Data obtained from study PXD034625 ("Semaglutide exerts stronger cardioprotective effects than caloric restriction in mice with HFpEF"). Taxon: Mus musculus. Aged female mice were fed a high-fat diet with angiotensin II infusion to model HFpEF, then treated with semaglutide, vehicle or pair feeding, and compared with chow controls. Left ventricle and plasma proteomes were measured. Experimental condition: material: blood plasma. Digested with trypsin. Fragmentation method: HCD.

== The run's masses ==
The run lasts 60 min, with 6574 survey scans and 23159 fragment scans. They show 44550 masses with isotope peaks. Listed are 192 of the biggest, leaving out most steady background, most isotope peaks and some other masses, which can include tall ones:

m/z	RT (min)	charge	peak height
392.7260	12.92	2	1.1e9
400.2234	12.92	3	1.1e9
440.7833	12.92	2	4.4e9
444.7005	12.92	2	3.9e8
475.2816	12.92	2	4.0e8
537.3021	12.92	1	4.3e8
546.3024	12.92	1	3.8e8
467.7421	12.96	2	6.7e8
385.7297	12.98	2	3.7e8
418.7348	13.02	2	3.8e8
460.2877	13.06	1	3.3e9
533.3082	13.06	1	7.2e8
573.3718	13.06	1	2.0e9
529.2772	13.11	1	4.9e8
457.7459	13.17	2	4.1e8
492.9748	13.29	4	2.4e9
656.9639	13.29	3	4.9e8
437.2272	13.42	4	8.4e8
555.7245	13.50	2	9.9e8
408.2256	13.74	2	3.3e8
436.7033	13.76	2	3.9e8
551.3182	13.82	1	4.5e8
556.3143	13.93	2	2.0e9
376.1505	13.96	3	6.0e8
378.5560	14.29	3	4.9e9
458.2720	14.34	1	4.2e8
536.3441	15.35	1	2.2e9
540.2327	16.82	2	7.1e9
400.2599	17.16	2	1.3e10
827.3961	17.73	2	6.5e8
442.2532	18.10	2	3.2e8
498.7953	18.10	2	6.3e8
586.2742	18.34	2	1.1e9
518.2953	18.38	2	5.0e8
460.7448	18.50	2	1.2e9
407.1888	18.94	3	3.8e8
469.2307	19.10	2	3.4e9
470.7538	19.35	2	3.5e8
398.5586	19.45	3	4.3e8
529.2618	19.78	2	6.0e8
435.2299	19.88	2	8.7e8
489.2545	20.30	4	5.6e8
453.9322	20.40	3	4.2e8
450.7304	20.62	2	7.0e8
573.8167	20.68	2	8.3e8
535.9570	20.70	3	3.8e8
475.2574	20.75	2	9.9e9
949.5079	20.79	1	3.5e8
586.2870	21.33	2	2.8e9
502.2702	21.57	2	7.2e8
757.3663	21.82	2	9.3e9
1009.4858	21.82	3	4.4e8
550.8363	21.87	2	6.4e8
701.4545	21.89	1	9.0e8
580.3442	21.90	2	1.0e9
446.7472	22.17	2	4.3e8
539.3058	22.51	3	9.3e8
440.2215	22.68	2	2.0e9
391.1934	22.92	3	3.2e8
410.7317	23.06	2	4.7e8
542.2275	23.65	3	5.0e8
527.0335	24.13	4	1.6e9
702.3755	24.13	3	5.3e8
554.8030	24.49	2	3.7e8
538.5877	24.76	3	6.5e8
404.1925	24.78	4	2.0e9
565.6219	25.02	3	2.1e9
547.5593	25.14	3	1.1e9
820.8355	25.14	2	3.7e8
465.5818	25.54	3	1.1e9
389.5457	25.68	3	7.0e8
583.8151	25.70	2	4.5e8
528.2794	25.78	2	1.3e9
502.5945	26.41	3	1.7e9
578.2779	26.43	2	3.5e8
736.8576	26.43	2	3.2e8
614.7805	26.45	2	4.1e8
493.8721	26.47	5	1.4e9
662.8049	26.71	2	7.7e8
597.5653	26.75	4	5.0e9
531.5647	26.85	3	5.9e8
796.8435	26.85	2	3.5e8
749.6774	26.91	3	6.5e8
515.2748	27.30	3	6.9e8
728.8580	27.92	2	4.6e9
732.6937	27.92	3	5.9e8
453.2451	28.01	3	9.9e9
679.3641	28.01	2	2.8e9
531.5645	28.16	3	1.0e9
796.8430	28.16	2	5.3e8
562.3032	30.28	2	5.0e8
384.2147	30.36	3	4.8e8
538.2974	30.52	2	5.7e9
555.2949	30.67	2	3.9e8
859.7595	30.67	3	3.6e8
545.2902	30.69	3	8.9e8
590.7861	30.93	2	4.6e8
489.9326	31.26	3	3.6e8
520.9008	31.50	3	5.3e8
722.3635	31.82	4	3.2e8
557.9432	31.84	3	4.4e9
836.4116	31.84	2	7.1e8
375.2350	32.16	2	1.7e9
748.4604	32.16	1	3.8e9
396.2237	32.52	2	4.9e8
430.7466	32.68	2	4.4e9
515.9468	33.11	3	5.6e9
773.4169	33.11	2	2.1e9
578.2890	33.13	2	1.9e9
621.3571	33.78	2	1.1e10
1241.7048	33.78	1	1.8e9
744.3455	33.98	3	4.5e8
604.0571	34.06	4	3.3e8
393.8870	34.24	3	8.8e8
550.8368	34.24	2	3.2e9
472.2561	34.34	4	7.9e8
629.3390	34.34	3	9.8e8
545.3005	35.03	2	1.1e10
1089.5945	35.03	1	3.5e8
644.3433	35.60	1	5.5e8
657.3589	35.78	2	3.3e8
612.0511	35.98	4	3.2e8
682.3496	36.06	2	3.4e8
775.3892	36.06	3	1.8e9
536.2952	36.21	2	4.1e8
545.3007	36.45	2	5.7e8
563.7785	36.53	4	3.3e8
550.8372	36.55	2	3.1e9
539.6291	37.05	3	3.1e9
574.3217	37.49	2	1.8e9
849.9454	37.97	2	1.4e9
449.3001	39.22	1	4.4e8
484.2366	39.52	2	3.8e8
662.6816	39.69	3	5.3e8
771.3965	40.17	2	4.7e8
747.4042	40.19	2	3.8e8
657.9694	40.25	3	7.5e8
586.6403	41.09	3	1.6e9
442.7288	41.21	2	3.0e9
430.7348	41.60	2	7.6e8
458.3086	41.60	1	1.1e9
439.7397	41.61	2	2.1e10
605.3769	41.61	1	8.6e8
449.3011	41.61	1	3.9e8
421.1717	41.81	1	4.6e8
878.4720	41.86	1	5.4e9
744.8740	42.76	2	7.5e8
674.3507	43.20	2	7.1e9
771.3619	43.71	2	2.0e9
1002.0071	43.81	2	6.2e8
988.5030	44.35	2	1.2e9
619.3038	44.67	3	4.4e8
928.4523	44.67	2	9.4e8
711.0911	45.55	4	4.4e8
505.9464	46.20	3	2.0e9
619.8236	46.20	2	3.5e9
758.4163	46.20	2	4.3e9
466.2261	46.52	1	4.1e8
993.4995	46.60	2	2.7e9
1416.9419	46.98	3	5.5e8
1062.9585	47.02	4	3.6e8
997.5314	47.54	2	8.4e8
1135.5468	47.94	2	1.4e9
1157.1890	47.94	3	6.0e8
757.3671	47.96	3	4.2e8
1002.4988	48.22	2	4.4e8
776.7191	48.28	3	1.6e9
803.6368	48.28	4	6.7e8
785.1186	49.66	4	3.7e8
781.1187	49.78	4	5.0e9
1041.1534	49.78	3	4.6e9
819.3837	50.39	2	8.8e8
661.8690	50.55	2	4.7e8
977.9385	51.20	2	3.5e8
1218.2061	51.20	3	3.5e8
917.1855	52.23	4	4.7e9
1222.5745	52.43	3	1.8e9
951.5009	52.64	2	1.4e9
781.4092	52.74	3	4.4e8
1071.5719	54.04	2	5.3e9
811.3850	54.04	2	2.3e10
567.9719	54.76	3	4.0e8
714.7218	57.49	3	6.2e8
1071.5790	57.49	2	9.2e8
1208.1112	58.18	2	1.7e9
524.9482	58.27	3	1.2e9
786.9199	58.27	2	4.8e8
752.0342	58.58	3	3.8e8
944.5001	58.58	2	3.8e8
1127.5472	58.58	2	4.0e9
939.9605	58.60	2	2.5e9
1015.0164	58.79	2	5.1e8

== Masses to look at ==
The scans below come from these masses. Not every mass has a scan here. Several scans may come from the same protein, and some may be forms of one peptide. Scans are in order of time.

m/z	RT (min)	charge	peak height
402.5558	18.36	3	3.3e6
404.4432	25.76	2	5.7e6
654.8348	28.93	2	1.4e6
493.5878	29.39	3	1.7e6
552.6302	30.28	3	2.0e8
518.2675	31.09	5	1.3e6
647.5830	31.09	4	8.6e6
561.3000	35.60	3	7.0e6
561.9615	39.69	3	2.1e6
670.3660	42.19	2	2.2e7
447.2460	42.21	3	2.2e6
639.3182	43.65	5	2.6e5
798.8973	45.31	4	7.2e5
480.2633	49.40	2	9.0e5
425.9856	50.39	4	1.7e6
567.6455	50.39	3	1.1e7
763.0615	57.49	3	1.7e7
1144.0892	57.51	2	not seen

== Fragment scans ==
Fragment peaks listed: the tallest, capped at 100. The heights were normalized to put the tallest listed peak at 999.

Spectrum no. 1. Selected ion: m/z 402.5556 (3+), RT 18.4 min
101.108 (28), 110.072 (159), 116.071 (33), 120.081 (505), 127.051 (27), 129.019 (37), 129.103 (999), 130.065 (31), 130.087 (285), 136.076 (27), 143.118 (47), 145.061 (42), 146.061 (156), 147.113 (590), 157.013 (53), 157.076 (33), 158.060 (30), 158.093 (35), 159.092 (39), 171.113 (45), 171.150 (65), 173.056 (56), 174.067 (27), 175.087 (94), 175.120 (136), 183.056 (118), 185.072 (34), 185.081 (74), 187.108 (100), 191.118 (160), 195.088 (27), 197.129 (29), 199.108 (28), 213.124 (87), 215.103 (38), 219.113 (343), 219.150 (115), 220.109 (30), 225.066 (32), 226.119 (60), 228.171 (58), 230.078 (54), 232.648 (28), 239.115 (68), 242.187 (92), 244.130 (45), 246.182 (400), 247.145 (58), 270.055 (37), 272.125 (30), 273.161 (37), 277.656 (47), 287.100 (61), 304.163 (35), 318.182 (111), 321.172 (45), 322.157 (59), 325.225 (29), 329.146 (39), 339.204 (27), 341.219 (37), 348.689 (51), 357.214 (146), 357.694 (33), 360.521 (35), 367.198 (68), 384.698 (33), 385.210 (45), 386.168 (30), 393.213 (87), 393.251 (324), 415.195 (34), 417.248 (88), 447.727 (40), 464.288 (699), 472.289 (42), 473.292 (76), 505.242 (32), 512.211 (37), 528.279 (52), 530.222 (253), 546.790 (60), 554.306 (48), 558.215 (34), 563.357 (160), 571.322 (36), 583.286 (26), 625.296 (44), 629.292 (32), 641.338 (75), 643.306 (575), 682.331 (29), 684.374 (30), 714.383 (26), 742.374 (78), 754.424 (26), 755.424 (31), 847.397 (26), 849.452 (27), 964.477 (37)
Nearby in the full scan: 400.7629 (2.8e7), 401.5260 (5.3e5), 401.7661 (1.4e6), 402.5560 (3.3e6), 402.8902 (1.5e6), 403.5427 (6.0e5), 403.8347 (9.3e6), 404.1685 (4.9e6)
Peaks accounted for: 147.113 is y1, 246.182 is y2, 393.251 is y3, 197.129 is y3^2, 464.288 is y4, 232.648 is y4^2, 563.357 is y5, 849.452 is y9, 964.477 is y10, 546.790 is y11^2, 242.187 is b2, 357.214 is b3, 528.279 is b6, 643.306 is b7, 322.157 is b7^2, 742.374 is b8, 129.103 is y1-H2O, 130.087 is y1-NH3, 228.171 is y2-H2O, 339.204 is b3-H2O, 199.108 is b4-NH3^2, 625.296 is b7-H2O, 714.383 is a8, 143.118 is VA-CO internal, 145.061 is DG-CO internal, 171.113 is VA internal, 173.056 is DG internal, 187.108 is DV-CO internal, 191.118 is AF-CO internal, 215.103 is DV internal, 219.113 is AF internal, 219.150 is FV-CO internal, 230.078 is DGG internal, 244.130 is KD internal, 247.145 is FV internal, 272.125 is GDV internal, 287.100 is DGGG internal, 318.182 is VAF internal, 329.146 is GGDV internal, 417.248 is VAFV internal, 101.108 is immonium K, 120.081 is immonium F
Proposed peptide: LKDGGGDVAFVK (0.99)

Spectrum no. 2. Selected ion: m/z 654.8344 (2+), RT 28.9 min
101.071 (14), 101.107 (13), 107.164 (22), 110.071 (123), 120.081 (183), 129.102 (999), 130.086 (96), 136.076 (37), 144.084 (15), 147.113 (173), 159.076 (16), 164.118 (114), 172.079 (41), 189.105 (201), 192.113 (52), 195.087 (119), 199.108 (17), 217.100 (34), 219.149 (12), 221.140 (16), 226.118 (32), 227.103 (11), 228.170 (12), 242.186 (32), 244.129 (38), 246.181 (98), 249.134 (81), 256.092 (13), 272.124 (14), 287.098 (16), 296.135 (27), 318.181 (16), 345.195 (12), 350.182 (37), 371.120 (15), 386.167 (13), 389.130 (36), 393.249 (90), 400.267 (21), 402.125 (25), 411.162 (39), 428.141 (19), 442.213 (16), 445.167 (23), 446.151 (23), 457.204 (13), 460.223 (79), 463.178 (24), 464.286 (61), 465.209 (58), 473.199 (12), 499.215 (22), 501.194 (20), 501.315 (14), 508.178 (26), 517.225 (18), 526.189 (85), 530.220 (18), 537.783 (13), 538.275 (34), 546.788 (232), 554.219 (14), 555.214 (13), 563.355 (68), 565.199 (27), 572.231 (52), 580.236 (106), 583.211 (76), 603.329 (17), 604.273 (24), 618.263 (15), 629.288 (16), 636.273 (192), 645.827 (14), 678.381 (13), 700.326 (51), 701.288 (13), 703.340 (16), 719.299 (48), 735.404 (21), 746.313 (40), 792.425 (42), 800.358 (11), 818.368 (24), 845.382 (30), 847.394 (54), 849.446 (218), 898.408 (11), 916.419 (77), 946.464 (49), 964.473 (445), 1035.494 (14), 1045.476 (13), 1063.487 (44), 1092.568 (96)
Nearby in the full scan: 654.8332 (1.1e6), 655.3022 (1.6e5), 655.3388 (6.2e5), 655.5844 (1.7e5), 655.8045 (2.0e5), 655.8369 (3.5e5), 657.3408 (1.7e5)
Relative to scan 1, this peptide measures about 103.01 Da heavier. Shared peaks include scan 1's y1, y2, y3, y4, y5, y9, y10 and y11^2. Moved by the same mass: that scan's b2 to 345.195 (b3 here), b3 to 460.223 (b4 here), b7 to 746.313 (b8 here), b8 to 845.382 (b9 here).
Peaks accounted for: 147.113 is y1, 246.181 is y2, 393.249 is y3, 464.286 is y4, 563.355 is y5, 678.381 is y6, 735.404 is y7, 792.425 is y8, 849.446 is y9, 964.473 is y10, 1092.568 is y11, 546.788 is y11^2, 603.329 is y12^2, 217.100 is b2, 345.195 is b3, 460.223 is b4, 746.313 is b8, 845.382 is b9, 916.419 is b10, 1063.487 is b11, 129.102 is y1-H2O, 130.086 is y1-NH3, 228.170 is y2-H2O, 946.464 is y10-H2O, 537.783 is y11-H2O^2, 538.275 is y11-NH3^2, 442.213 is b4-H2O, 898.408 is b10-H2O, 1045.476 is b11-H2O, 189.105 is a2, 1035.494 is a11, 645.827 is parent-H2O^2, 242.186 is LK internal, 244.129 is KD internal, 272.124 is GDV internal, 287.098 is DGGG internal, 318.181 is VAF internal, 101.107 is immonium K, 120.081 is immonium F
Proposed peptide: CLKDGGGDVAFVK (0.99)

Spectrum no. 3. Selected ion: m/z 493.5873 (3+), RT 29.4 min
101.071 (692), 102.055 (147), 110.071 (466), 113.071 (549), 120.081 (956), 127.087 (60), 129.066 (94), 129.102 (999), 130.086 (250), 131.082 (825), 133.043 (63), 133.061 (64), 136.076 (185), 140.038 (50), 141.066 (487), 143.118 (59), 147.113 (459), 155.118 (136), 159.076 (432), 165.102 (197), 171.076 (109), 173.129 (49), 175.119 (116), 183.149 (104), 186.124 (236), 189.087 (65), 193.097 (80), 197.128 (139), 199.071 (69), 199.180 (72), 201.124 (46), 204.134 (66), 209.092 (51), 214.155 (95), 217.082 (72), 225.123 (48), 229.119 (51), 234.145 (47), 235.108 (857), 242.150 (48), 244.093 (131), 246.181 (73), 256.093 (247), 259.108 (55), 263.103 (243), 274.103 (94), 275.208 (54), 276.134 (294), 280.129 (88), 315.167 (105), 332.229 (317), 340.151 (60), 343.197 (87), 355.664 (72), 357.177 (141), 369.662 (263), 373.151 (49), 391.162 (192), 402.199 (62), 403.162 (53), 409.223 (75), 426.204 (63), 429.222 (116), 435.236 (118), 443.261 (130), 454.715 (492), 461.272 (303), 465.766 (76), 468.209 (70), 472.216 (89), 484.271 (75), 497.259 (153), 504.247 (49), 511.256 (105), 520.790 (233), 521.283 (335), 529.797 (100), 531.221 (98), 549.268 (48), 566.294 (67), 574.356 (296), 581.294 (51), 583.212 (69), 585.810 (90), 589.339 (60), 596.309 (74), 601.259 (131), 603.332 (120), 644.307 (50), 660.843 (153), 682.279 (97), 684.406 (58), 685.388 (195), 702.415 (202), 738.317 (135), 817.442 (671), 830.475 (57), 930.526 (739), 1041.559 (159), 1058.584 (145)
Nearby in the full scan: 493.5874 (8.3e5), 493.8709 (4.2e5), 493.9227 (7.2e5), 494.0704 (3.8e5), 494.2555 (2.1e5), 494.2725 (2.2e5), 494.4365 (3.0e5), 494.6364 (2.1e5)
Peaks accounted for: 147.113 is y1, 275.208 is y2, 332.229 is y3, 461.272 is y4, 574.356 is y5, 702.415 is y6, 817.442 is y7, 409.223 is y7^2, 930.526 is y8, 465.766 is y8^2, 1058.584 is y9, 529.797 is y9^2, 603.332 is y10^2, 660.843 is y11^2, 159.076 is b2, 274.103 is b3, 129.102 is y1-H2O, 130.086 is y1-NH3, 443.261 is y4-H2O, 684.406 is y6-H2O, 685.388 is y6-NH3, 343.197 is y6-NH3^2, 1041.559 is y9-NH3, 520.790 is y9-H2O^2, 521.283 is y9-NH3^2, 141.066 is b2-H2O, 256.093 is b3-H2O, 403.162 is b4-H2O, 531.221 is b5-H2O, 644.307 is b6-H2O, 131.082 is a2, 186.124 is GK internal, 189.087 is TD-CO internal, 199.071 is TD-H2O internal, 201.124 is LN(+0.98)-CO internal, 214.155 is QL-CO internal, 217.082 is TD internal, 229.119 is LN(+0.98) internal, 235.108 is DF-CO internal, 242.150 is QL internal, 244.093 is N(+0.98)Q internal, 263.103 is DF internal, 276.134 is FQ internal, 315.167 is EGK internal, 357.177 is QLN(+0.98) internal, 391.162 is DFQ internal, 504.247 is DFQL internal, 101.071 is immonium Q, 102.055 is immonium E, 120.081 is immonium F
Proposed peptide: GTDFQLN(+0.98)QLEGKK (0.99)

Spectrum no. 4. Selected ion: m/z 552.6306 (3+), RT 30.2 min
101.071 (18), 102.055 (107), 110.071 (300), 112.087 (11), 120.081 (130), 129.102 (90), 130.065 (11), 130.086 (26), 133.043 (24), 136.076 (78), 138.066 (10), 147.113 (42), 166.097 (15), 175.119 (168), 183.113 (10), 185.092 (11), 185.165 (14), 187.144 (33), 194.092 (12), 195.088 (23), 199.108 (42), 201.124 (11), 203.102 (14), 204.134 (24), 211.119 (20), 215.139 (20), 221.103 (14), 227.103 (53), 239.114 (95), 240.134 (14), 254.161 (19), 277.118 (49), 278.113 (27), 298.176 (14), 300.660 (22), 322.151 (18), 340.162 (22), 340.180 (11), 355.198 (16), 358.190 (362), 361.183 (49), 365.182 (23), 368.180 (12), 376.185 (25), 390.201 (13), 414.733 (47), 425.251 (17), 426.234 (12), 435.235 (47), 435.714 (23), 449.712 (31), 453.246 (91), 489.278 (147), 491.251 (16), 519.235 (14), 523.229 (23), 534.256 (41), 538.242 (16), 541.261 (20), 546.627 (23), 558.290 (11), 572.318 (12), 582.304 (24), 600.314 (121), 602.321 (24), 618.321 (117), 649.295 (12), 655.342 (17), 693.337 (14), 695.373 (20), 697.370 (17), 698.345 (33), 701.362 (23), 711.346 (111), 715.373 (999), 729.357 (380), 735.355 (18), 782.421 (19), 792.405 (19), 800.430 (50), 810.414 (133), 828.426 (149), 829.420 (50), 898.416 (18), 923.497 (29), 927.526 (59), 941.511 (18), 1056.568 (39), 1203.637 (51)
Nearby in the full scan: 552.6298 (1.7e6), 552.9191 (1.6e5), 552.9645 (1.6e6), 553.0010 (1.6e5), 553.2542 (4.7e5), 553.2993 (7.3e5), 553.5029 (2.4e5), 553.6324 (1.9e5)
Peaks accounted for: 175.119 is y1, 361.183 is y3, 489.278 is y4, 618.321 is y5, 715.373 is y6, 358.190 is y6^2, 414.733 is y7^2, 927.526 is y8, 1056.568 is y9, 1203.637 is y10, 602.321 is y10^2, 239.114 is b2, 340.162 is b3, 453.246 is b4, 600.314 is b5, 300.660 is b5^2, 729.357 is b6, 365.182 is b6^2, 828.426 is b7, 941.511 is b8, 698.345 is y6-NH3, 221.103 is b2-H2O, 322.151 is b3-H2O, 435.235 is b4-H2O, 582.304 is b5-H2O, 711.346 is b6-H2O, 810.414 is b7-H2O, 923.497 is b8-H2O, 211.119 is a2, 425.251 is a4, 572.318 is a5, 701.362 is a6, 800.430 is a7, 546.627 is parent-H2O^3, 185.092 is TT-H2O internal, 187.144 is TI-CO internal, 199.108 is PE-CO internal, 203.102 is TT internal, 215.139 is TI internal, 227.103 is PE internal, 277.118 is FE internal, 355.198 is PEK internal, 376.185 is FEV internal, 390.201 is IFE internal, 426.234 is PEKA internal, 491.251 is TIFE internal, 541.261 is PEKAD internal, 102.055 is immonium E, 110.071 is immonium H, 112.087 is immonium R-NH3, 120.081 is immonium F
Proposed peptide: HTTIFEVLPEKADR (0.99)

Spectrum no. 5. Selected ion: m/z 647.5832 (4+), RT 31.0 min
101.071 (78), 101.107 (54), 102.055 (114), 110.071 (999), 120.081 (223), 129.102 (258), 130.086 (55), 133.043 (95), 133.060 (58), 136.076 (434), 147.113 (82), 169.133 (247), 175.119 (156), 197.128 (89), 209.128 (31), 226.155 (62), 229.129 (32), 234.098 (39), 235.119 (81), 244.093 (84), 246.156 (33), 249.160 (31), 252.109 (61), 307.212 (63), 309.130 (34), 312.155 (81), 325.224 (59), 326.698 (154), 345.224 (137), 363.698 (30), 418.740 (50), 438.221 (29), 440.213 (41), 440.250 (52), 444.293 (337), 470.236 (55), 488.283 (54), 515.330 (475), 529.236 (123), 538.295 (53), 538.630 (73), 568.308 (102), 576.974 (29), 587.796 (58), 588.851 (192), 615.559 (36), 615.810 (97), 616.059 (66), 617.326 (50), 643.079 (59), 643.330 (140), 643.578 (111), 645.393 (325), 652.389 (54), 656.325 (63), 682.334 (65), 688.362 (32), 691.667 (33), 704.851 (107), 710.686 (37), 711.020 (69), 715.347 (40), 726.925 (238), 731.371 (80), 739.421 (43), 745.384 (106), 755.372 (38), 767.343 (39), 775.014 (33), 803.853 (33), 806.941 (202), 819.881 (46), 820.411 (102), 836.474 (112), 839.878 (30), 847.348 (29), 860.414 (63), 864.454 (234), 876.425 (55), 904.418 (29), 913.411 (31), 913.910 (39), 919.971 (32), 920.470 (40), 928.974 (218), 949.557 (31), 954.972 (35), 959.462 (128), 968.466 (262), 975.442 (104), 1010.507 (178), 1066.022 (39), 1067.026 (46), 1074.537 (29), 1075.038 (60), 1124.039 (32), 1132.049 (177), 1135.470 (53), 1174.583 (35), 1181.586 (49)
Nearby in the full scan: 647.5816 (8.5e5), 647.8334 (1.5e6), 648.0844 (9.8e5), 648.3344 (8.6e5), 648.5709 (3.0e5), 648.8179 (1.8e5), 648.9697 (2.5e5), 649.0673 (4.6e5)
Peaks accounted for: 175.119 is y1, 246.156 is y2, 345.224 is y3, 444.293 is y4, 515.330 is y5, 652.389 is y6, 326.698 is y6^2, 739.421 is y7, 836.474 is y8, 418.740 is y8^2, 949.557 is y9, 588.851 is y11^2, 645.393 is y12^2, 726.925 is y13^2, 806.941 is y14^2, 538.295 is y14^3, 864.454 is y15^2, 928.974 is y16^2, 1010.507 is y17^2, 1074.537 is y18^2, 1132.049 is y19^2, 1181.586 is y20^2, 820.411 is y21^3, 615.559 is y21^4, 226.155 is b2, 325.224 is b3, 440.250 is b4, 568.308 is b5, 731.371 is b6, 860.414 is b7, 975.442 is b8, 1135.470 is b9, 819.881 is b13^2, 876.425 is b14^2, 968.466 is b16^2, 691.667 is b17^3, 715.347 is b18^3, 229.129 is y2-NH3, 919.971 is y16-H2O^2, 920.470 is y16-NH3^2, 1066.022 is y18-NH3^2, 209.128 is b2-NH3, 307.212 is b3-H2O, 959.462 is b16-H2O^2, 101.107 is a1, 643.079 is parent-H2O^4, 643.330 is parent-NH3^4, 169.133 is PV-CO internal, 197.128 is PV internal, 244.093 is DQ internal, 312.155 is PVD internal, 440.213 is PVDQ internal, 101.071 is immonium Q, 102.055 is immonium E, 110.071 is immonium H, 133.043 is immonium C(cam), 136.076 is immonium Y, 538.630 is y14^3 isotope, 615.810 is y21^4 isotope, 616.059 is y21^4 2nd isotope, 643.578 is parent-NH3^4 isotope, 1075.038 is y18^2 isotope
Proposed peptide: KPVDQYEDC(+57.02)YLARIPSHAVVAR (0.99)

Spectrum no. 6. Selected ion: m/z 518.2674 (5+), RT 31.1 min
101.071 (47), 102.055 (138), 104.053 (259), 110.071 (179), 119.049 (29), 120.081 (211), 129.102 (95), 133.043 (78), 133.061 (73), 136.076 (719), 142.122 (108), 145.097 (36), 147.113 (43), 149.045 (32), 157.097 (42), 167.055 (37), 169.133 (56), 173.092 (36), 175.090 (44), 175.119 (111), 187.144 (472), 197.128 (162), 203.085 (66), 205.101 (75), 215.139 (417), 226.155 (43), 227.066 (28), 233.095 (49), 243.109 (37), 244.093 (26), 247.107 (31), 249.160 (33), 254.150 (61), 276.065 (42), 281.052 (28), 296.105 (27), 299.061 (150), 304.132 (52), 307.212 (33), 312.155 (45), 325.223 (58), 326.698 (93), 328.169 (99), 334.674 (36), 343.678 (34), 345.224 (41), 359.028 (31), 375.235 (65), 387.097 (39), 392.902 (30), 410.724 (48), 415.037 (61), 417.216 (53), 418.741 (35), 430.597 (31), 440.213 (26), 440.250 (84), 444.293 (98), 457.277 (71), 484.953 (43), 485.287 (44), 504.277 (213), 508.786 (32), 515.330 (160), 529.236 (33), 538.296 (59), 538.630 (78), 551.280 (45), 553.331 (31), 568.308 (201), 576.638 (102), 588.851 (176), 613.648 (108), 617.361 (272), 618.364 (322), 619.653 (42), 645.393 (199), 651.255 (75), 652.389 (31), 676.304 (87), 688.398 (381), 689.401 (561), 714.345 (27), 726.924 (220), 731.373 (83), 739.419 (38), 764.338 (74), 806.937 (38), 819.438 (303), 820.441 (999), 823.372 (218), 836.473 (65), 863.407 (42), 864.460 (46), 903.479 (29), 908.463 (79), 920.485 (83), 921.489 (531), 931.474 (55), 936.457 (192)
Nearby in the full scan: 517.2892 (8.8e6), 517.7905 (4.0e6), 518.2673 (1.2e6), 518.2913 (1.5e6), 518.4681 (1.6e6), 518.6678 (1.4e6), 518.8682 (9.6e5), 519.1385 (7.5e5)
Same neutral mass as scan 5, in a different charge state and at about the same time. Recurring here: that scan's y8, y8^2, y11^2, y12^2, y13^2, y14^2, y14^3 and y15^2.
Peaks accounted for: 175.119 is y1, 345.224 is y3, 444.293 is y4, 515.330 is y5, 652.389 is y6, 326.698 is y6^2, 739.419 is y7, 836.473 is y8, 418.741 is y8^2, 553.331 is y10^2, 588.851 is y11^2, 392.902 is y11^3, 645.393 is y12^2, 430.597 is y12^3, 726.924 is y13^2, 484.953 is y13^3, 806.937 is y14^2, 538.296 is y14^3, 864.460 is y15^2, 576.638 is y15^3, 619.653 is y16^3, 226.155 is b2, 325.223 is b3, 440.250 is b4, 568.308 is b5, 731.373 is b6, 307.212 is b3-H2O, 551.280 is b5-NH3, 714.345 is b6-NH3, 312.155 is PVD internal, 440.213 is PVDQ internal, 101.071 is immonium Q, 102.055 is immonium E, 110.071 is immonium H, 133.043 is immonium C(cam), 136.076 is immonium Y, 485.287 is y13^3 isotope, 538.630 is y14^3 isotope
Proposed peptide: KPVDQYEDC(+57.02)YLARIPSHAVVAR (0.99)
Likely interfering peptide: ITMAIETVR, charge 2, m/z 517.29; its peaks: 215.139 is b2, 375.235 is y3, 417.216 is b4, 504.277 is y4, 617.361 is y5, 688.398 is y6, 819.438 is y7, 920.485 is y8

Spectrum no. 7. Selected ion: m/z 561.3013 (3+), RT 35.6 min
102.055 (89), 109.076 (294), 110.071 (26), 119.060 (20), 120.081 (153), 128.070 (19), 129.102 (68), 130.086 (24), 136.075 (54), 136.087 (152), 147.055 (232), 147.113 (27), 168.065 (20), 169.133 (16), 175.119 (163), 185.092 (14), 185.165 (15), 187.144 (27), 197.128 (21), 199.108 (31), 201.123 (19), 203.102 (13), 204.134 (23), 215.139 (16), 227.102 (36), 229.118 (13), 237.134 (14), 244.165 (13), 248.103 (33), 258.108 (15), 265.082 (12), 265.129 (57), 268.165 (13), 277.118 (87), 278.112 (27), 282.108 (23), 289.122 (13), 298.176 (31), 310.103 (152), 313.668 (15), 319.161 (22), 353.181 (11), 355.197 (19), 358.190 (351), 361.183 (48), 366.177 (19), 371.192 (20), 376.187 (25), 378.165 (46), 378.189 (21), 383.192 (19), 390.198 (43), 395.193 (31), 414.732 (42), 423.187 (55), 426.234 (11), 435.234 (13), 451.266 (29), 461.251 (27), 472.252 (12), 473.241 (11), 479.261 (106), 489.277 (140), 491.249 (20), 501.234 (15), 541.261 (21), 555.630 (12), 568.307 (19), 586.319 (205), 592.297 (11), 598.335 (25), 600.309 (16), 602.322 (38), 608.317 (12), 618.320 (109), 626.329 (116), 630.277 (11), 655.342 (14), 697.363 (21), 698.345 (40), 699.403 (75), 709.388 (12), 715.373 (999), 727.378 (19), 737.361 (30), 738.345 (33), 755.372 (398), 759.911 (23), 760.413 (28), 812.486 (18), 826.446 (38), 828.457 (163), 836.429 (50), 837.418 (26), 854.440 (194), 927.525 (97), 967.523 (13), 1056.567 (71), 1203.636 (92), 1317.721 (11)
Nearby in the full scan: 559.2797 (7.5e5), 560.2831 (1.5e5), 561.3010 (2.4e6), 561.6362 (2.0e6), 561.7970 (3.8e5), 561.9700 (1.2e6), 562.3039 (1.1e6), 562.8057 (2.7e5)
Relative to scan 4, the neutral mass is about 26.01 Da heavier. Recurring here: scan 4's y5, y6, y6^2, y7^2, y8, y9, y10 and y10^2. Moved by the same mass, divided by the ion's charge: scan 4's b2 to 265.129, b3 to 366.177, b4 to 479.261, b5 to 626.329, b5^2 to 313.668.
Peaks accounted for: 175.119 is y1, 361.183 is y3, 489.277 is y4, 618.320 is y5, 715.373 is y6, 358.190 is y6^2, 828.457 is y7, 414.732 is y7^2, 927.525 is y8, 1056.567 is y9, 1203.636 is y10, 602.322 is y10^2, 709.388 is y12^2, 759.911 is y13^2, 265.129 is b2, 366.177 is b3, 479.261 is b4, 626.329 is b5, 313.668 is b5^2, 755.372 is b6, 378.189 is b6^2, 854.440 is b7, 967.523 is b8, 472.252 is y4-NH3, 600.309 is y5-H2O, 697.363 is y6-H2O, 698.345 is y6-NH3, 461.251 is b4-H2O, 608.317 is b5-H2O, 737.361 is b6-H2O, 836.429 is b7-H2O, 136.087 is a1, 237.134 is a2, 451.266 is a4, 598.335 is a5, 727.378 is a6, 826.446 is a7, 555.630 is parent-NH3^3, 185.092 is TT-H2O internal, 187.144 is TI-CO internal, 197.128 is TI-H2O internal, 199.108 is PE-CO internal, 201.123 is EV-CO internal, 203.102 is TT internal, 215.139 is TI internal, 227.102 is PE internal, 229.118 is EV internal, 277.118 is FE internal, 355.197 is PEK internal, 376.187 is FEV internal, 426.234 is PEKA internal, 491.249 is TIFE internal, 541.261 is PEKAD internal, 102.055 is immonium E, 110.071 is immonium H, 120.081 is immonium F, 760.413 is y13^2 isotope
Proposed peptide: (+26.02)-HTTIFEVLPEKADR (0.80)

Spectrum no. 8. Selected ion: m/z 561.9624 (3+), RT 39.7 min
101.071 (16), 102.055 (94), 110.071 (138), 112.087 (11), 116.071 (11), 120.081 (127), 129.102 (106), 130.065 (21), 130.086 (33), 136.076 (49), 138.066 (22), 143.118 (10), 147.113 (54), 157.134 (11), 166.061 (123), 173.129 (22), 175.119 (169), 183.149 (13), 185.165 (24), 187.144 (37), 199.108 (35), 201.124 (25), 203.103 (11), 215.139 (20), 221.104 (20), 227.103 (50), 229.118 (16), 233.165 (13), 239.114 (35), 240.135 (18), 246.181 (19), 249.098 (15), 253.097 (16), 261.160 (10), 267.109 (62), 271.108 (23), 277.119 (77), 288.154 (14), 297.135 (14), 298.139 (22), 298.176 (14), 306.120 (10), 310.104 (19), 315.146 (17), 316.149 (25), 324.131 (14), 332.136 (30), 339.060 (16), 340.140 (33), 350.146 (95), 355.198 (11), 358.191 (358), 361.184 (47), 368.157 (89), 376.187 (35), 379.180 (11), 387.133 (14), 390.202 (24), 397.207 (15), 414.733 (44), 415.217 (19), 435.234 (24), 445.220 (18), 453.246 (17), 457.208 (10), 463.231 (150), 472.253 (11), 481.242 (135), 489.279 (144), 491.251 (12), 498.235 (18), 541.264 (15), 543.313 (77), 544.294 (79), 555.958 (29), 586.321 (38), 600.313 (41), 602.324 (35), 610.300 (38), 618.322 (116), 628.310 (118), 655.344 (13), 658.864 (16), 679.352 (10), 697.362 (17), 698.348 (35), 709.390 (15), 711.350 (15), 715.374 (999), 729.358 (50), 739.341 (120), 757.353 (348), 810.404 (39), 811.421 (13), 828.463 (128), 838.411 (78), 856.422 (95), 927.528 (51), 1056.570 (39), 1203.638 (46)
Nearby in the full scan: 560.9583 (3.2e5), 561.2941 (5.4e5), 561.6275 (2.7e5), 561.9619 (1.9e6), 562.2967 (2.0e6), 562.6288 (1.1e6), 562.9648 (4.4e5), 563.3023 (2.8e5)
Compared with scan 4, the neutral mass is about 28.00 Da heavier. Shared peaks include scan 4's y5, y6, y6^2, y7^2, y8, y9, y10 and y10^2. Moved by the same mass: that scan's b2 to 267.109, b3 to 368.157, b4 to 481.242, b5 to 628.310, b6 to 757.353.
Peaks accounted for: 175.119 is y1, 361.184 is y3, 489.279 is y4, 618.322 is y5, 715.374 is y6, 358.191 is y6^2, 828.463 is y7, 414.733 is y7^2, 927.528 is y8, 1056.570 is y9, 1203.638 is y10, 602.324 is y10^2, 658.864 is y11^2, 709.390 is y12^2, 166.061 is b1, 267.109 is b2, 368.157 is b3, 481.242 is b4, 628.310 is b5, 757.353 is b6, 379.180 is b6^2, 856.422 is b7, 472.253 is y4-NH3, 600.313 is y5-H2O, 697.362 is y6-H2O, 698.348 is y6-NH3, 249.098 is b2-H2O, 350.146 is b3-H2O, 463.231 is b4-H2O, 610.300 is b5-H2O, 739.341 is b6-H2O, 838.411 is b7-H2O, 138.066 is a1, 239.114 is a2, 453.246 is a4, 729.358 is a6, 555.958 is parent-H2O^3, 187.144 is TI-CO internal, 199.108 is PE-CO internal, 201.124 is EV-CO internal, 203.103 is TT internal, 215.139 is TI internal, 227.103 is PE internal, 229.118 is EV internal, 233.165 is IF-CO internal, 261.160 is IF internal, 277.119 is FE internal, 355.198 is PEK internal, 376.187 is FEV internal, 390.202 is IFE internal, 491.251 is TIFE internal, 541.264 is PEKAD internal, 102.055 is immonium E, 110.071 is immonium H, 112.087 is immonium R-NH3, 120.081 is immonium F
Proposed peptide: (+27.99)-HTTIFEVLPEKADR (0.85)

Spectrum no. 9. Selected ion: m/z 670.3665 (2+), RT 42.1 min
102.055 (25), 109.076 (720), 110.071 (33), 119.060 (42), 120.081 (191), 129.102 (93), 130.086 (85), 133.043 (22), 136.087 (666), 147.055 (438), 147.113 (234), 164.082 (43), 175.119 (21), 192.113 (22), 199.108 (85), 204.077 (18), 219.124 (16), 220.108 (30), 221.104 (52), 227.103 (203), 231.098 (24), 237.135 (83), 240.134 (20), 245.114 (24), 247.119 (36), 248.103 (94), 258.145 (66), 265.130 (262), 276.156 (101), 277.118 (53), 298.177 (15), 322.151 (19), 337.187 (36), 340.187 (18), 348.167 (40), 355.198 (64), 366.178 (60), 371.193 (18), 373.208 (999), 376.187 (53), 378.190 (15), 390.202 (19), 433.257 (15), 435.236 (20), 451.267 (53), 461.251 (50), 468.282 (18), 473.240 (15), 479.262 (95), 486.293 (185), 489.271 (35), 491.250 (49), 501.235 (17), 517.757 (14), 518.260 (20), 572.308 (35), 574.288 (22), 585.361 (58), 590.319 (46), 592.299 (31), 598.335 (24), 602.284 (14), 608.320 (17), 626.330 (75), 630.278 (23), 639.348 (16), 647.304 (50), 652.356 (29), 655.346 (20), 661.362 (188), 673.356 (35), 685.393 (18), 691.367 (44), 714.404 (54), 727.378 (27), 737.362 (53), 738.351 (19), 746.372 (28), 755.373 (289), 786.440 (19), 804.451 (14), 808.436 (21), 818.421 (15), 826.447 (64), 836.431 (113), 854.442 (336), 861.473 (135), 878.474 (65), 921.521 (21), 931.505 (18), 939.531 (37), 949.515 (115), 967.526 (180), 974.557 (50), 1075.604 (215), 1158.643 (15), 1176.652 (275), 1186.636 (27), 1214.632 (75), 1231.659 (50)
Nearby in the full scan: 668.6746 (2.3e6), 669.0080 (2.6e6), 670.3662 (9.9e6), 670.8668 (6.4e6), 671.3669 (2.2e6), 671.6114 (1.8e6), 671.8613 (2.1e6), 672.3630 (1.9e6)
Peaks accounted for: 147.113 is y1, 276.156 is y2, 373.208 is y3, 486.293 is y4, 585.361 is y5, 714.404 is y6, 861.473 is y7, 974.557 is y8, 1075.604 is y9, 1176.652 is y10, 164.082 is b1, 265.130 is b2, 366.178 is b3, 479.262 is b4, 626.330 is b5, 755.373 is b6, 378.190 is b6^2, 854.442 is b7, 967.526 is b8, 129.102 is y1-H2O, 130.086 is y1-NH3, 258.145 is y2-H2O, 355.198 is y3-H2O, 468.282 is y4-H2O, 1158.643 is y10-H2O, 247.119 is b2-H2O, 348.167 is b3-H2O, 461.251 is b4-H2O, 608.320 is b5-H2O, 737.362 is b6-H2O, 836.431 is b7-H2O, 949.515 is b8-H2O, 136.087 is a1, 237.135 is a2, 451.267 is a4, 598.335 is a5, 727.378 is a6, 826.447 is a7, 939.531 is a8, 661.362 is parent-H2O^2, 199.108 is PE-CO internal, 227.103 is PE internal, 277.118 is FE internal, 340.187 is LPE internal, 376.187 is FEV internal, 390.202 is IFE internal, 489.271 is IFEV internal, 491.250 is TIFE internal, 102.055 is immonium E, 110.071 is immonium H, 120.081 is immonium F
Proposed peptide: (+26.02)-HTTIFEVLPEK (0.80)

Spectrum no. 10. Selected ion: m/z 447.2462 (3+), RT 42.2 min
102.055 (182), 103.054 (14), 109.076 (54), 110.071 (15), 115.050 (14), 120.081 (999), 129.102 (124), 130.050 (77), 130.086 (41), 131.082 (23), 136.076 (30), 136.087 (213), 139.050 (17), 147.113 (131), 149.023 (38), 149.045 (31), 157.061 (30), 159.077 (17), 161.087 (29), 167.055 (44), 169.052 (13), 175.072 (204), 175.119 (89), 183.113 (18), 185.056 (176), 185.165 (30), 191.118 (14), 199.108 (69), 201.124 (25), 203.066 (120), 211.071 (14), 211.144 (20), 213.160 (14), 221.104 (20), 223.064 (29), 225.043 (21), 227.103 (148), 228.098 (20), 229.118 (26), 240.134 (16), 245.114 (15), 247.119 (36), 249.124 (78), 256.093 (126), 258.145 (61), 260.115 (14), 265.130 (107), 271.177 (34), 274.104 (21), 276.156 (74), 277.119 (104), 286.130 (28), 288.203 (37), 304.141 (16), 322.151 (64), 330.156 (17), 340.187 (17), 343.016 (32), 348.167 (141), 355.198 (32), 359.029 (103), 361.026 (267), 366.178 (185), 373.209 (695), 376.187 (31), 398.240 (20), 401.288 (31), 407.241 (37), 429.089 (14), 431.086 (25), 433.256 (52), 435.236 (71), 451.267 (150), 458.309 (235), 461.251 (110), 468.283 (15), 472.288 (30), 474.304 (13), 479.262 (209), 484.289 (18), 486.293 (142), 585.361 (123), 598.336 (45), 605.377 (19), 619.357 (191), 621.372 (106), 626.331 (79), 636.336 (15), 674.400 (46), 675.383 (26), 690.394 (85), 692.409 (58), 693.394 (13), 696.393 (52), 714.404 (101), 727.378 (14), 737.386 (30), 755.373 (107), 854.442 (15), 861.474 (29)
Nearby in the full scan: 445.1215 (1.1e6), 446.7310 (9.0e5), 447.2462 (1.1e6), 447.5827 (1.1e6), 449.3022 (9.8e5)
Peaks accounted for: 147.113 is y1, 276.156 is y2, 373.209 is y3, 486.293 is y4, 585.361 is y5, 714.404 is y6, 861.474 is y7, 265.130 is b2, 366.178 is b3, 479.262 is b4, 240.134 is b4^2, 626.331 is b5, 755.373 is b6, 854.442 is b7, 129.102 is y1-H2O, 130.086 is y1-NH3, 258.145 is y2-H2O, 355.198 is y3-H2O, 468.283 is y4-H2O, 696.393 is y6-H2O, 247.119 is b2-H2O, 348.167 is b3-H2O, 461.251 is b4-H2O, 136.087 is a1, 451.267 is a4, 598.336 is a5, 727.378 is a6, 185.165 is VL-CO internal, 199.108 is PE-CO internal, 201.124 is EV-CO internal, 211.144 is LP internal, 213.160 is VL internal, 227.103 is PE internal, 229.118 is EV internal, 249.124 is FE-CO internal, 277.119 is FE internal, 340.187 is LPE internal, 376.187 is FEV internal, 102.055 is immonium E, 110.071 is immonium H, 120.081 is immonium F
Proposed peptide: (+26.02)-HTTIFEVLPEK (0.85)

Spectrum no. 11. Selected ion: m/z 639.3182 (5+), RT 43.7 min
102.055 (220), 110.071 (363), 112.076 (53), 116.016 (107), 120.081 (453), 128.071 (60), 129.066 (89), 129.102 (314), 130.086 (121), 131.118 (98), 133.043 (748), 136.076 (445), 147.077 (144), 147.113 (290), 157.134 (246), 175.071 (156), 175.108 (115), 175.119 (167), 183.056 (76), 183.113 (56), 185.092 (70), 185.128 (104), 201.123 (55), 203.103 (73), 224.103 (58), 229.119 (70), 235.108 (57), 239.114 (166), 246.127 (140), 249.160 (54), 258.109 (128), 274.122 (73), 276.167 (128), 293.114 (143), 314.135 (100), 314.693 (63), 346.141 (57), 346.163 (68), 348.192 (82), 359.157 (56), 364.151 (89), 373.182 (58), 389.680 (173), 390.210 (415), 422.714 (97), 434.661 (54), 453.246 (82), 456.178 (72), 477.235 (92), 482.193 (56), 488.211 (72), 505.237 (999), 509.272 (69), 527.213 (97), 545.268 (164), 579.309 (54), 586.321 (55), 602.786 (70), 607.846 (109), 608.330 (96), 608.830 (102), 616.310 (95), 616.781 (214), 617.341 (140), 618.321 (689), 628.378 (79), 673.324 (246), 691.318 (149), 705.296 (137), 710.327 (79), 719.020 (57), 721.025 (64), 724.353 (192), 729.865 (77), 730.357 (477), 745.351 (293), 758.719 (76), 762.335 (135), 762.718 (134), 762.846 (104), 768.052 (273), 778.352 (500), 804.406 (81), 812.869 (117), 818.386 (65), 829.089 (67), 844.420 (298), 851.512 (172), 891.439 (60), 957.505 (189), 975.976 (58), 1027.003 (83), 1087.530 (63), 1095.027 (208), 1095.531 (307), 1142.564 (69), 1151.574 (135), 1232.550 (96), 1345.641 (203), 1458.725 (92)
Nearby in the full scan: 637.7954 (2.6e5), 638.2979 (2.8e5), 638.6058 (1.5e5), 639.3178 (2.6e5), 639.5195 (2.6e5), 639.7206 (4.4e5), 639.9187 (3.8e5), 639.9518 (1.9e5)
Peaks accounted for: no assignments
Proposed peptide: no reliable match

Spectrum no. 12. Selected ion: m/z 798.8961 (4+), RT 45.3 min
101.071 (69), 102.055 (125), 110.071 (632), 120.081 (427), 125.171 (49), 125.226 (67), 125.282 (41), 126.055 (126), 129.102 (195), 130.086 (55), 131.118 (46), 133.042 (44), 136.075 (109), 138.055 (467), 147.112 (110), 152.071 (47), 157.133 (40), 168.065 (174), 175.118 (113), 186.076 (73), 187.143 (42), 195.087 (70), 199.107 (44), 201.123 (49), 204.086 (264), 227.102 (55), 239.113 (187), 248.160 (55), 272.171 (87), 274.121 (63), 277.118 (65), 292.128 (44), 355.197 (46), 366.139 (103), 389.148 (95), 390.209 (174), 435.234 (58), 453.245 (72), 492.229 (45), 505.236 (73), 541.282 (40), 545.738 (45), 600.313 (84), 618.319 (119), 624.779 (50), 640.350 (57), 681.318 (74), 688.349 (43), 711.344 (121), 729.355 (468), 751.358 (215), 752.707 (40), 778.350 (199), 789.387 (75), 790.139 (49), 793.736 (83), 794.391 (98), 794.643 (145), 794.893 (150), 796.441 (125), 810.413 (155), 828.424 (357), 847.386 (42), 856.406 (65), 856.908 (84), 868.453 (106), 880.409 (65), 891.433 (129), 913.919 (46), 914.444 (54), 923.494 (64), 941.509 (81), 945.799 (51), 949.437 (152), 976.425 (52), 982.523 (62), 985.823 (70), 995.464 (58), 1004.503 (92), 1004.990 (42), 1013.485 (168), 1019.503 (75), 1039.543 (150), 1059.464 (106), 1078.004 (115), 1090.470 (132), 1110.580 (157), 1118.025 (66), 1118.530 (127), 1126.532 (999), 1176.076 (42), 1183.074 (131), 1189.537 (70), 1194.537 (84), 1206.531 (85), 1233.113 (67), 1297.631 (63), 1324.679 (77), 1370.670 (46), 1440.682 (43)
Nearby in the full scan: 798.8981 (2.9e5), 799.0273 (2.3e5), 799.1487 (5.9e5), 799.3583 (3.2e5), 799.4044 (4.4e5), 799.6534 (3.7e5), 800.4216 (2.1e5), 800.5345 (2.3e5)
Peaks accounted for: no assignments
Proposed peptide: none found

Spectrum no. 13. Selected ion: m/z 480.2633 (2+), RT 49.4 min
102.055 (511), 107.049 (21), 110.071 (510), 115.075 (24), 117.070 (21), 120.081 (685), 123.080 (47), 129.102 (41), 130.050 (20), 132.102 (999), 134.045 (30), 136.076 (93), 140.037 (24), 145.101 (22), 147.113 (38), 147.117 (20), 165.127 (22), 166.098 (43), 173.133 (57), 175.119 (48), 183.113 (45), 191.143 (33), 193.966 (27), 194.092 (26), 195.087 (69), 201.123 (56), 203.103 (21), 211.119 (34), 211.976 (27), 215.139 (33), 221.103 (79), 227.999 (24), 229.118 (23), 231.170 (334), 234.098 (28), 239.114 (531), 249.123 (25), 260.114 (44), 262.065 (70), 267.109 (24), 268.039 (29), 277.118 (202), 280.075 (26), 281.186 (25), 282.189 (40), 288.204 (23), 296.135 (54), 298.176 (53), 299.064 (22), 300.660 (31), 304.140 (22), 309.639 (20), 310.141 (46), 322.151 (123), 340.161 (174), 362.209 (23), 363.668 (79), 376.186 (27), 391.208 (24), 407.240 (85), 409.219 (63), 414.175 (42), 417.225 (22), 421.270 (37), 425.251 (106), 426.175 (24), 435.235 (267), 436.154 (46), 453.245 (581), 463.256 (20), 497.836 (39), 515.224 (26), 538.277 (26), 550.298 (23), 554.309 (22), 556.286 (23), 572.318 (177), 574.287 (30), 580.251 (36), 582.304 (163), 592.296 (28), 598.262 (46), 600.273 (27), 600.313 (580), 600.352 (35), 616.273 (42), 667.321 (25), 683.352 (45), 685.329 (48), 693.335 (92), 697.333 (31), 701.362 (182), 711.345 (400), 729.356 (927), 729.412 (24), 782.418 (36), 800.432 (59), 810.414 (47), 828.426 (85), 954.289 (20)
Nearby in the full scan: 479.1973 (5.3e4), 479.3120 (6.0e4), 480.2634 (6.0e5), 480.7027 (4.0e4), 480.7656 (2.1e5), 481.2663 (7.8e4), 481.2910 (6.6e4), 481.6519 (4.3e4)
Against scan 4, the neutral mass is about 696.36 Da lighter. Shared peaks include scan 4's b2, b3, b4, b5, b5^2, b6 and b7. Moved by the same mass: scan 4's y8 to 231.170 (y2 here).
Peaks accounted for: 132.102 is y1, 231.170 is y2, 239.114 is b2, 340.161 is b3, 453.245 is b4, 600.313 is b5, 300.660 is b5^2, 729.356 is b6, 828.426 is b7, 221.103 is b2-H2O, 322.151 is b3-H2O, 435.235 is b4-H2O, 582.304 is b5-H2O, 711.345 is b6-H2O, 810.414 is b7-H2O, 211.119 is a2, 425.251 is a4, 572.318 is a5, 701.362 is a6, 800.432 is a7, 201.123 is EV-CO internal, 203.103 is TT internal, 215.139 is TI internal, 229.118 is EV internal, 249.123 is FE-CO internal, 277.118 is FE internal, 362.209 is TIF internal, 376.186 is FEV internal, 463.256 is TTIF internal, 102.055 is immonium E, 110.071 is immonium H, 120.081 is immonium F
Proposed peptide: HTTIFEVL (0.99)

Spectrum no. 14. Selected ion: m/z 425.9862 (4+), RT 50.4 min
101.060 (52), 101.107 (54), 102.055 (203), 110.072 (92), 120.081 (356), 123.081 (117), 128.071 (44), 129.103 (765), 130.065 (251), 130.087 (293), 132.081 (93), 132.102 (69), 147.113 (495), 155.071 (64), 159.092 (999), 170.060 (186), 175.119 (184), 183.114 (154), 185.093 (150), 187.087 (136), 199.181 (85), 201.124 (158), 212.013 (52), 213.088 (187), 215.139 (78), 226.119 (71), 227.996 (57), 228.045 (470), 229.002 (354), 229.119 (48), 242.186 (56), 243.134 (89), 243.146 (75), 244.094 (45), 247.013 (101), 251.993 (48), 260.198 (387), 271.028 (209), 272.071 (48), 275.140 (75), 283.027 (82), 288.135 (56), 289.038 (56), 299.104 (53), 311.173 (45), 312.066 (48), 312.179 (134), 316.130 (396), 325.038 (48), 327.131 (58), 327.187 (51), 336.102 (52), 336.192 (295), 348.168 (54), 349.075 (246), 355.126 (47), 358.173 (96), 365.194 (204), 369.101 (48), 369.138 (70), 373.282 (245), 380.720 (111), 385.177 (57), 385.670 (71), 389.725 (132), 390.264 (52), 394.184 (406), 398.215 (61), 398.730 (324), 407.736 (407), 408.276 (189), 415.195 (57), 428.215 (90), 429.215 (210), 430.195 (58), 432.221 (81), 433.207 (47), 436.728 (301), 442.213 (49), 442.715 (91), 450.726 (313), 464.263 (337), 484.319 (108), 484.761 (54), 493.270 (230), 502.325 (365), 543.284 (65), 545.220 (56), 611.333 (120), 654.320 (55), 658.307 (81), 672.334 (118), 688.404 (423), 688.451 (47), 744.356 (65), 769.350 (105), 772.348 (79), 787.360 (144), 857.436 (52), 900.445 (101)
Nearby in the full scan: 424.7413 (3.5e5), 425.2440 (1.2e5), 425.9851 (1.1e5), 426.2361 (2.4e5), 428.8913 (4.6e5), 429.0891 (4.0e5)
Peaks accounted for: 147.113 is y1, 260.198 is y2, 373.282 is y3, 502.325 is y4, 688.404 is y5, 243.146 is b2, 358.173 is b3, 415.195 is b4, 672.334 is b6, 787.360 is b7, 394.184 is b7^2, 900.445 is b8, 450.726 is b8^2, 129.103 is y1-H2O, 130.087 is y1-NH3, 242.186 is y2-H2O, 484.319 is y4-H2O, 336.192 is y5-NH3^2, 226.119 is b2-NH3, 654.320 is b6-H2O, 769.350 is b7-H2O, 385.177 is b7-H2O^2, 385.670 is b7-NH3^2, 442.213 is b8-NH3^2, 101.107 is a1, 429.215 is IWE internal, 430.195 is N(+0.98)GKE internal, 102.055 is immonium E, 159.092 is immonium W
Proposed peptide: KNN(+0.98)GKEDLIWEILK (0.98)

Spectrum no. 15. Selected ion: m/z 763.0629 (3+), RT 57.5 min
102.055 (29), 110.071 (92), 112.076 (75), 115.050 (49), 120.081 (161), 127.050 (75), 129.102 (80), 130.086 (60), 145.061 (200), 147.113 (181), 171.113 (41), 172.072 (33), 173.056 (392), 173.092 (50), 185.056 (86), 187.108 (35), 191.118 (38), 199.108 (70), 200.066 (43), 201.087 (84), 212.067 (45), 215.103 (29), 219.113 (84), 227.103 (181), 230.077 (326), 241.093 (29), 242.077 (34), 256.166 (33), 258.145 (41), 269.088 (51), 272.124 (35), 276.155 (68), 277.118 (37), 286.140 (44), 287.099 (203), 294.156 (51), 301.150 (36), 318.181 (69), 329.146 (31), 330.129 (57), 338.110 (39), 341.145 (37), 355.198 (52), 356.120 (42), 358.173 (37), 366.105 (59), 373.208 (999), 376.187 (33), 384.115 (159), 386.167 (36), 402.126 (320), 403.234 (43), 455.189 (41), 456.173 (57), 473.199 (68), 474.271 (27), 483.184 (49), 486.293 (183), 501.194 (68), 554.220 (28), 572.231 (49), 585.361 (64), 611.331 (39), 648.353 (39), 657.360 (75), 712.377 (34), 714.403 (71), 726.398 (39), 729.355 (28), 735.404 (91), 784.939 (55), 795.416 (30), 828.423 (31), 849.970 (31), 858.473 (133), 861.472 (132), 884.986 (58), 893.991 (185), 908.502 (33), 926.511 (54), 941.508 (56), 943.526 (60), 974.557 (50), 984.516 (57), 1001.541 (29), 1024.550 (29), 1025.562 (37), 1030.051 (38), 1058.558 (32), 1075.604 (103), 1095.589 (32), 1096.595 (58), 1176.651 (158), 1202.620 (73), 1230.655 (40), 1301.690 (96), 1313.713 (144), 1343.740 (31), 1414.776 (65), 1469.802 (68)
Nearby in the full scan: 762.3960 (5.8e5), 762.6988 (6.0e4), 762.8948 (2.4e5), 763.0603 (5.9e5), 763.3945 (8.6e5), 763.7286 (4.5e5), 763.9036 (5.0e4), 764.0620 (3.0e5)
Compared with scan 10, the neutral mass is about 947.45 Da heavier. The peaks in common include that scan's y1, y2, y3, y4, y5, y6 and y7.
Peaks accounted for: 147.113 is y1, 276.155 is y2, 373.208 is y3, 187.108 is y3^2, 486.293 is y4, 585.361 is y5, 714.403 is y6, 861.472 is y7, 974.557 is y8, 1075.604 is y9, 1176.651 is y10, 1313.713 is y11, 657.360 is y11^2, 1469.802 is y12, 735.404 is y12^2, 784.939 is y13^2, 858.473 is y14^2, 893.991 is y15^2, 943.526 is y16^2, 173.056 is b2, 230.077 is b3, 287.099 is b4, 402.126 is b5, 501.194 is b6, 572.231 is b7, 129.102 is y1-H2O, 130.086 is y1-NH3, 258.145 is y2-H2O, 355.198 is y3-H2O, 648.353 is y11-H2O^2, 726.398 is y12-H2O^2, 884.986 is y15-H2O^2, 212.067 is b3-H2O, 269.088 is b4-H2O, 384.115 is b5-H2O, 483.184 is b6-H2O, 554.220 is b7-H2O, 145.061 is a2, 473.199 is a6, 115.050 is GG internal, 171.113 is VA internal, 172.072 is GGG internal, 191.118 is AF-CO internal, 199.108 is PE-CO internal, 215.103 is DV internal, 219.113 is AF internal, 227.103 is PE internal, 256.166 is VK(+27.99) internal, 272.124 is GDV internal, 277.118 is FE internal, 286.140 is DVA internal, 294.156 is K(+27.99)H internal, 318.181 is VAF internal, 329.146 is GGDV internal, 358.173 is FEV-H2O internal, 376.187 is FEV internal, 403.234 is FVK(+27.99) internal, 474.271 is AFVK(+27.99) internal, 102.055 is immonium E, 110.071 is immonium H, 120.081 is immonium F
Proposed peptide: DGGGDVAFVK(+27.99)HTTIFEVLPEK (0.90)

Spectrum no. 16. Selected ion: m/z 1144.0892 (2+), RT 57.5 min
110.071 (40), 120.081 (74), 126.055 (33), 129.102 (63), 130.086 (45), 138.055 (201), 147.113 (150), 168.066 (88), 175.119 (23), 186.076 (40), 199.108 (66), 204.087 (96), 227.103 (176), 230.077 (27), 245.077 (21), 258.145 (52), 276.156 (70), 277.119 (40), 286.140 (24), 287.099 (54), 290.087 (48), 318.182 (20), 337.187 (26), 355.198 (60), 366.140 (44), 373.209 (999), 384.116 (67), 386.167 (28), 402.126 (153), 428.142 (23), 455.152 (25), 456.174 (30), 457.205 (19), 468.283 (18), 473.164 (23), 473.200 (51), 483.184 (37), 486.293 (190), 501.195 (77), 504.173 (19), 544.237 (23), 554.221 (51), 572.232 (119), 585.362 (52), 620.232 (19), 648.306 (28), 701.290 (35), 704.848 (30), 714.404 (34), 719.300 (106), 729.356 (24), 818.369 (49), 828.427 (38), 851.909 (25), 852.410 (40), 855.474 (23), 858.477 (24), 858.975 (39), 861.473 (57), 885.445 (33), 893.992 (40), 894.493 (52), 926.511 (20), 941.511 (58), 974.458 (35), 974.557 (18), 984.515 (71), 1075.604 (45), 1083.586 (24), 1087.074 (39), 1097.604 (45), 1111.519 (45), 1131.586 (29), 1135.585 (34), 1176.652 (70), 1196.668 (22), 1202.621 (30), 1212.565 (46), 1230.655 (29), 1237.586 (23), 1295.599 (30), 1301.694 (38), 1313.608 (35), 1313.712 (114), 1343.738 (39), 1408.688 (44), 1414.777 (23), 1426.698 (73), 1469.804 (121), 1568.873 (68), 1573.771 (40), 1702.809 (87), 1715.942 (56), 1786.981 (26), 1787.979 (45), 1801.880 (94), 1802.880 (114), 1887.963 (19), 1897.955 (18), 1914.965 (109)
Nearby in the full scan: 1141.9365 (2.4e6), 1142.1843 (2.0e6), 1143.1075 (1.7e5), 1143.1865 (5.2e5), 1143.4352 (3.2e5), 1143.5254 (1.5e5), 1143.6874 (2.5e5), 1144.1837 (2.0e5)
The same neutral mass as scan 15, at another charge and at about the same time. The peaks in common include that scan's y7, y8, y9, y10, y11, y12, y14^2 and y15^2.
Peaks accounted for: 147.113 is y1, 276.156 is y2, 373.209 is y3, 486.293 is y4, 585.362 is y5, 714.404 is y6, 861.473 is y7, 974.557 is y8, 1075.604 is y9, 1176.652 is y10, 1313.712 is y11, 1469.804 is y12, 1568.873 is y13, 1715.942 is y14, 858.477 is y14^2, 1786.981 is y15, 893.992 is y15^2, 230.077 is b3, 287.099 is b4, 402.126 is b5, 501.195 is b6, 572.232 is b7, 719.300 is b8, 818.369 is b9, 974.458 is b10, 1111.519 is b11, 1212.565 is b12, 1313.608 is b13, 1426.698 is b14, 1573.771 is b15, 1702.809 is b16, 851.909 is b16^2, 1801.880 is b17, 1914.965 is b18, 129.102 is y1-H2O, 130.086 is y1-NH3, 258.145 is y2-H2O, 355.198 is y3-H2O, 468.283 is y4-H2O, 384.116 is b5-H2O, 483.184 is b6-H2O, 554.221 is b7-H2O, 701.290 is b8-H2O, 1295.599 is b13-H2O, 648.306 is b13-H2O^2, 1408.688 is b14-H2O, 704.848 is b14-H2O^2, 473.200 is a6, 544.237 is a7, 199.108 is PE-CO internal, 227.103 is PE internal, 277.119 is FE internal, 286.140 is DVA internal, 318.182 is VAF internal, 110.071 is immonium H, 120.081 is immonium F, 852.410 is b16^2 isotope, 858.975 is y14^2 isotope, 894.493 is y15^2 isotope, 1787.979 is y15 isotope, 1802.880 is b17 isotope
Proposed peptide: DGGGDVAFVK(+27.99)HTTIFEVLPEK (0.90)

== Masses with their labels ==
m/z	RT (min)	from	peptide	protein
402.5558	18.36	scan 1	LKDGGGDVAFVK	Tf
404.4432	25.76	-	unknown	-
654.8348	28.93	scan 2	CLKDGGGDVAFVK	Tf
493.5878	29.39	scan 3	GTDFQLN(+0.98)QLEGKK	Tf
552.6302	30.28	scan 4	HTTIFEVLPEKADR	Tf
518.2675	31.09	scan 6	KPVDQYEDC(+57.02)YLARIPSHAVVAR	Tf
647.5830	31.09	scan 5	KPVDQYEDC(+57.02)YLARIPSHAVVAR	Tf
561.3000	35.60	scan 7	(+26.02)-HTTIFEVLPEKADR (uncertain)	Tf, if the peptide is right
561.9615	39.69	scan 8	(+27.99)-HTTIFEVLPEKADR	Tf
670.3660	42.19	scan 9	(+26.02)-HTTIFEVLPEK (uncertain)	Tf, if the peptide is right
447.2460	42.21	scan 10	(+26.02)-HTTIFEVLPEK	Tf
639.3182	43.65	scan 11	unknown	-
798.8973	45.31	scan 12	unknown	-
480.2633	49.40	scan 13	HTTIFEVL	Tf
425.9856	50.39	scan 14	KNN(+0.98)GKEDLIWEILK	Tf
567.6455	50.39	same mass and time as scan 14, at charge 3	KNN(+0.98)GKEDLIWEILK	Tf
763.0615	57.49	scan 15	DGGGDVAFVK(+27.99)HTTIFEVLPEK	Tf
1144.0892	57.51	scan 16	DGGGDVAFVK(+27.99)HTTIFEVLPEK	Tf

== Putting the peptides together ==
- Scans 1, 2, 3, 4, 5, 6, 8, 10, 13, 14, 15 and 16: 9 peptides of Serotransferrin (Tf, Q921I1). These scans cover residues 123-135, 213-239 and 252-287 of its 697 residues. Scans 7 and 9 may belong here too.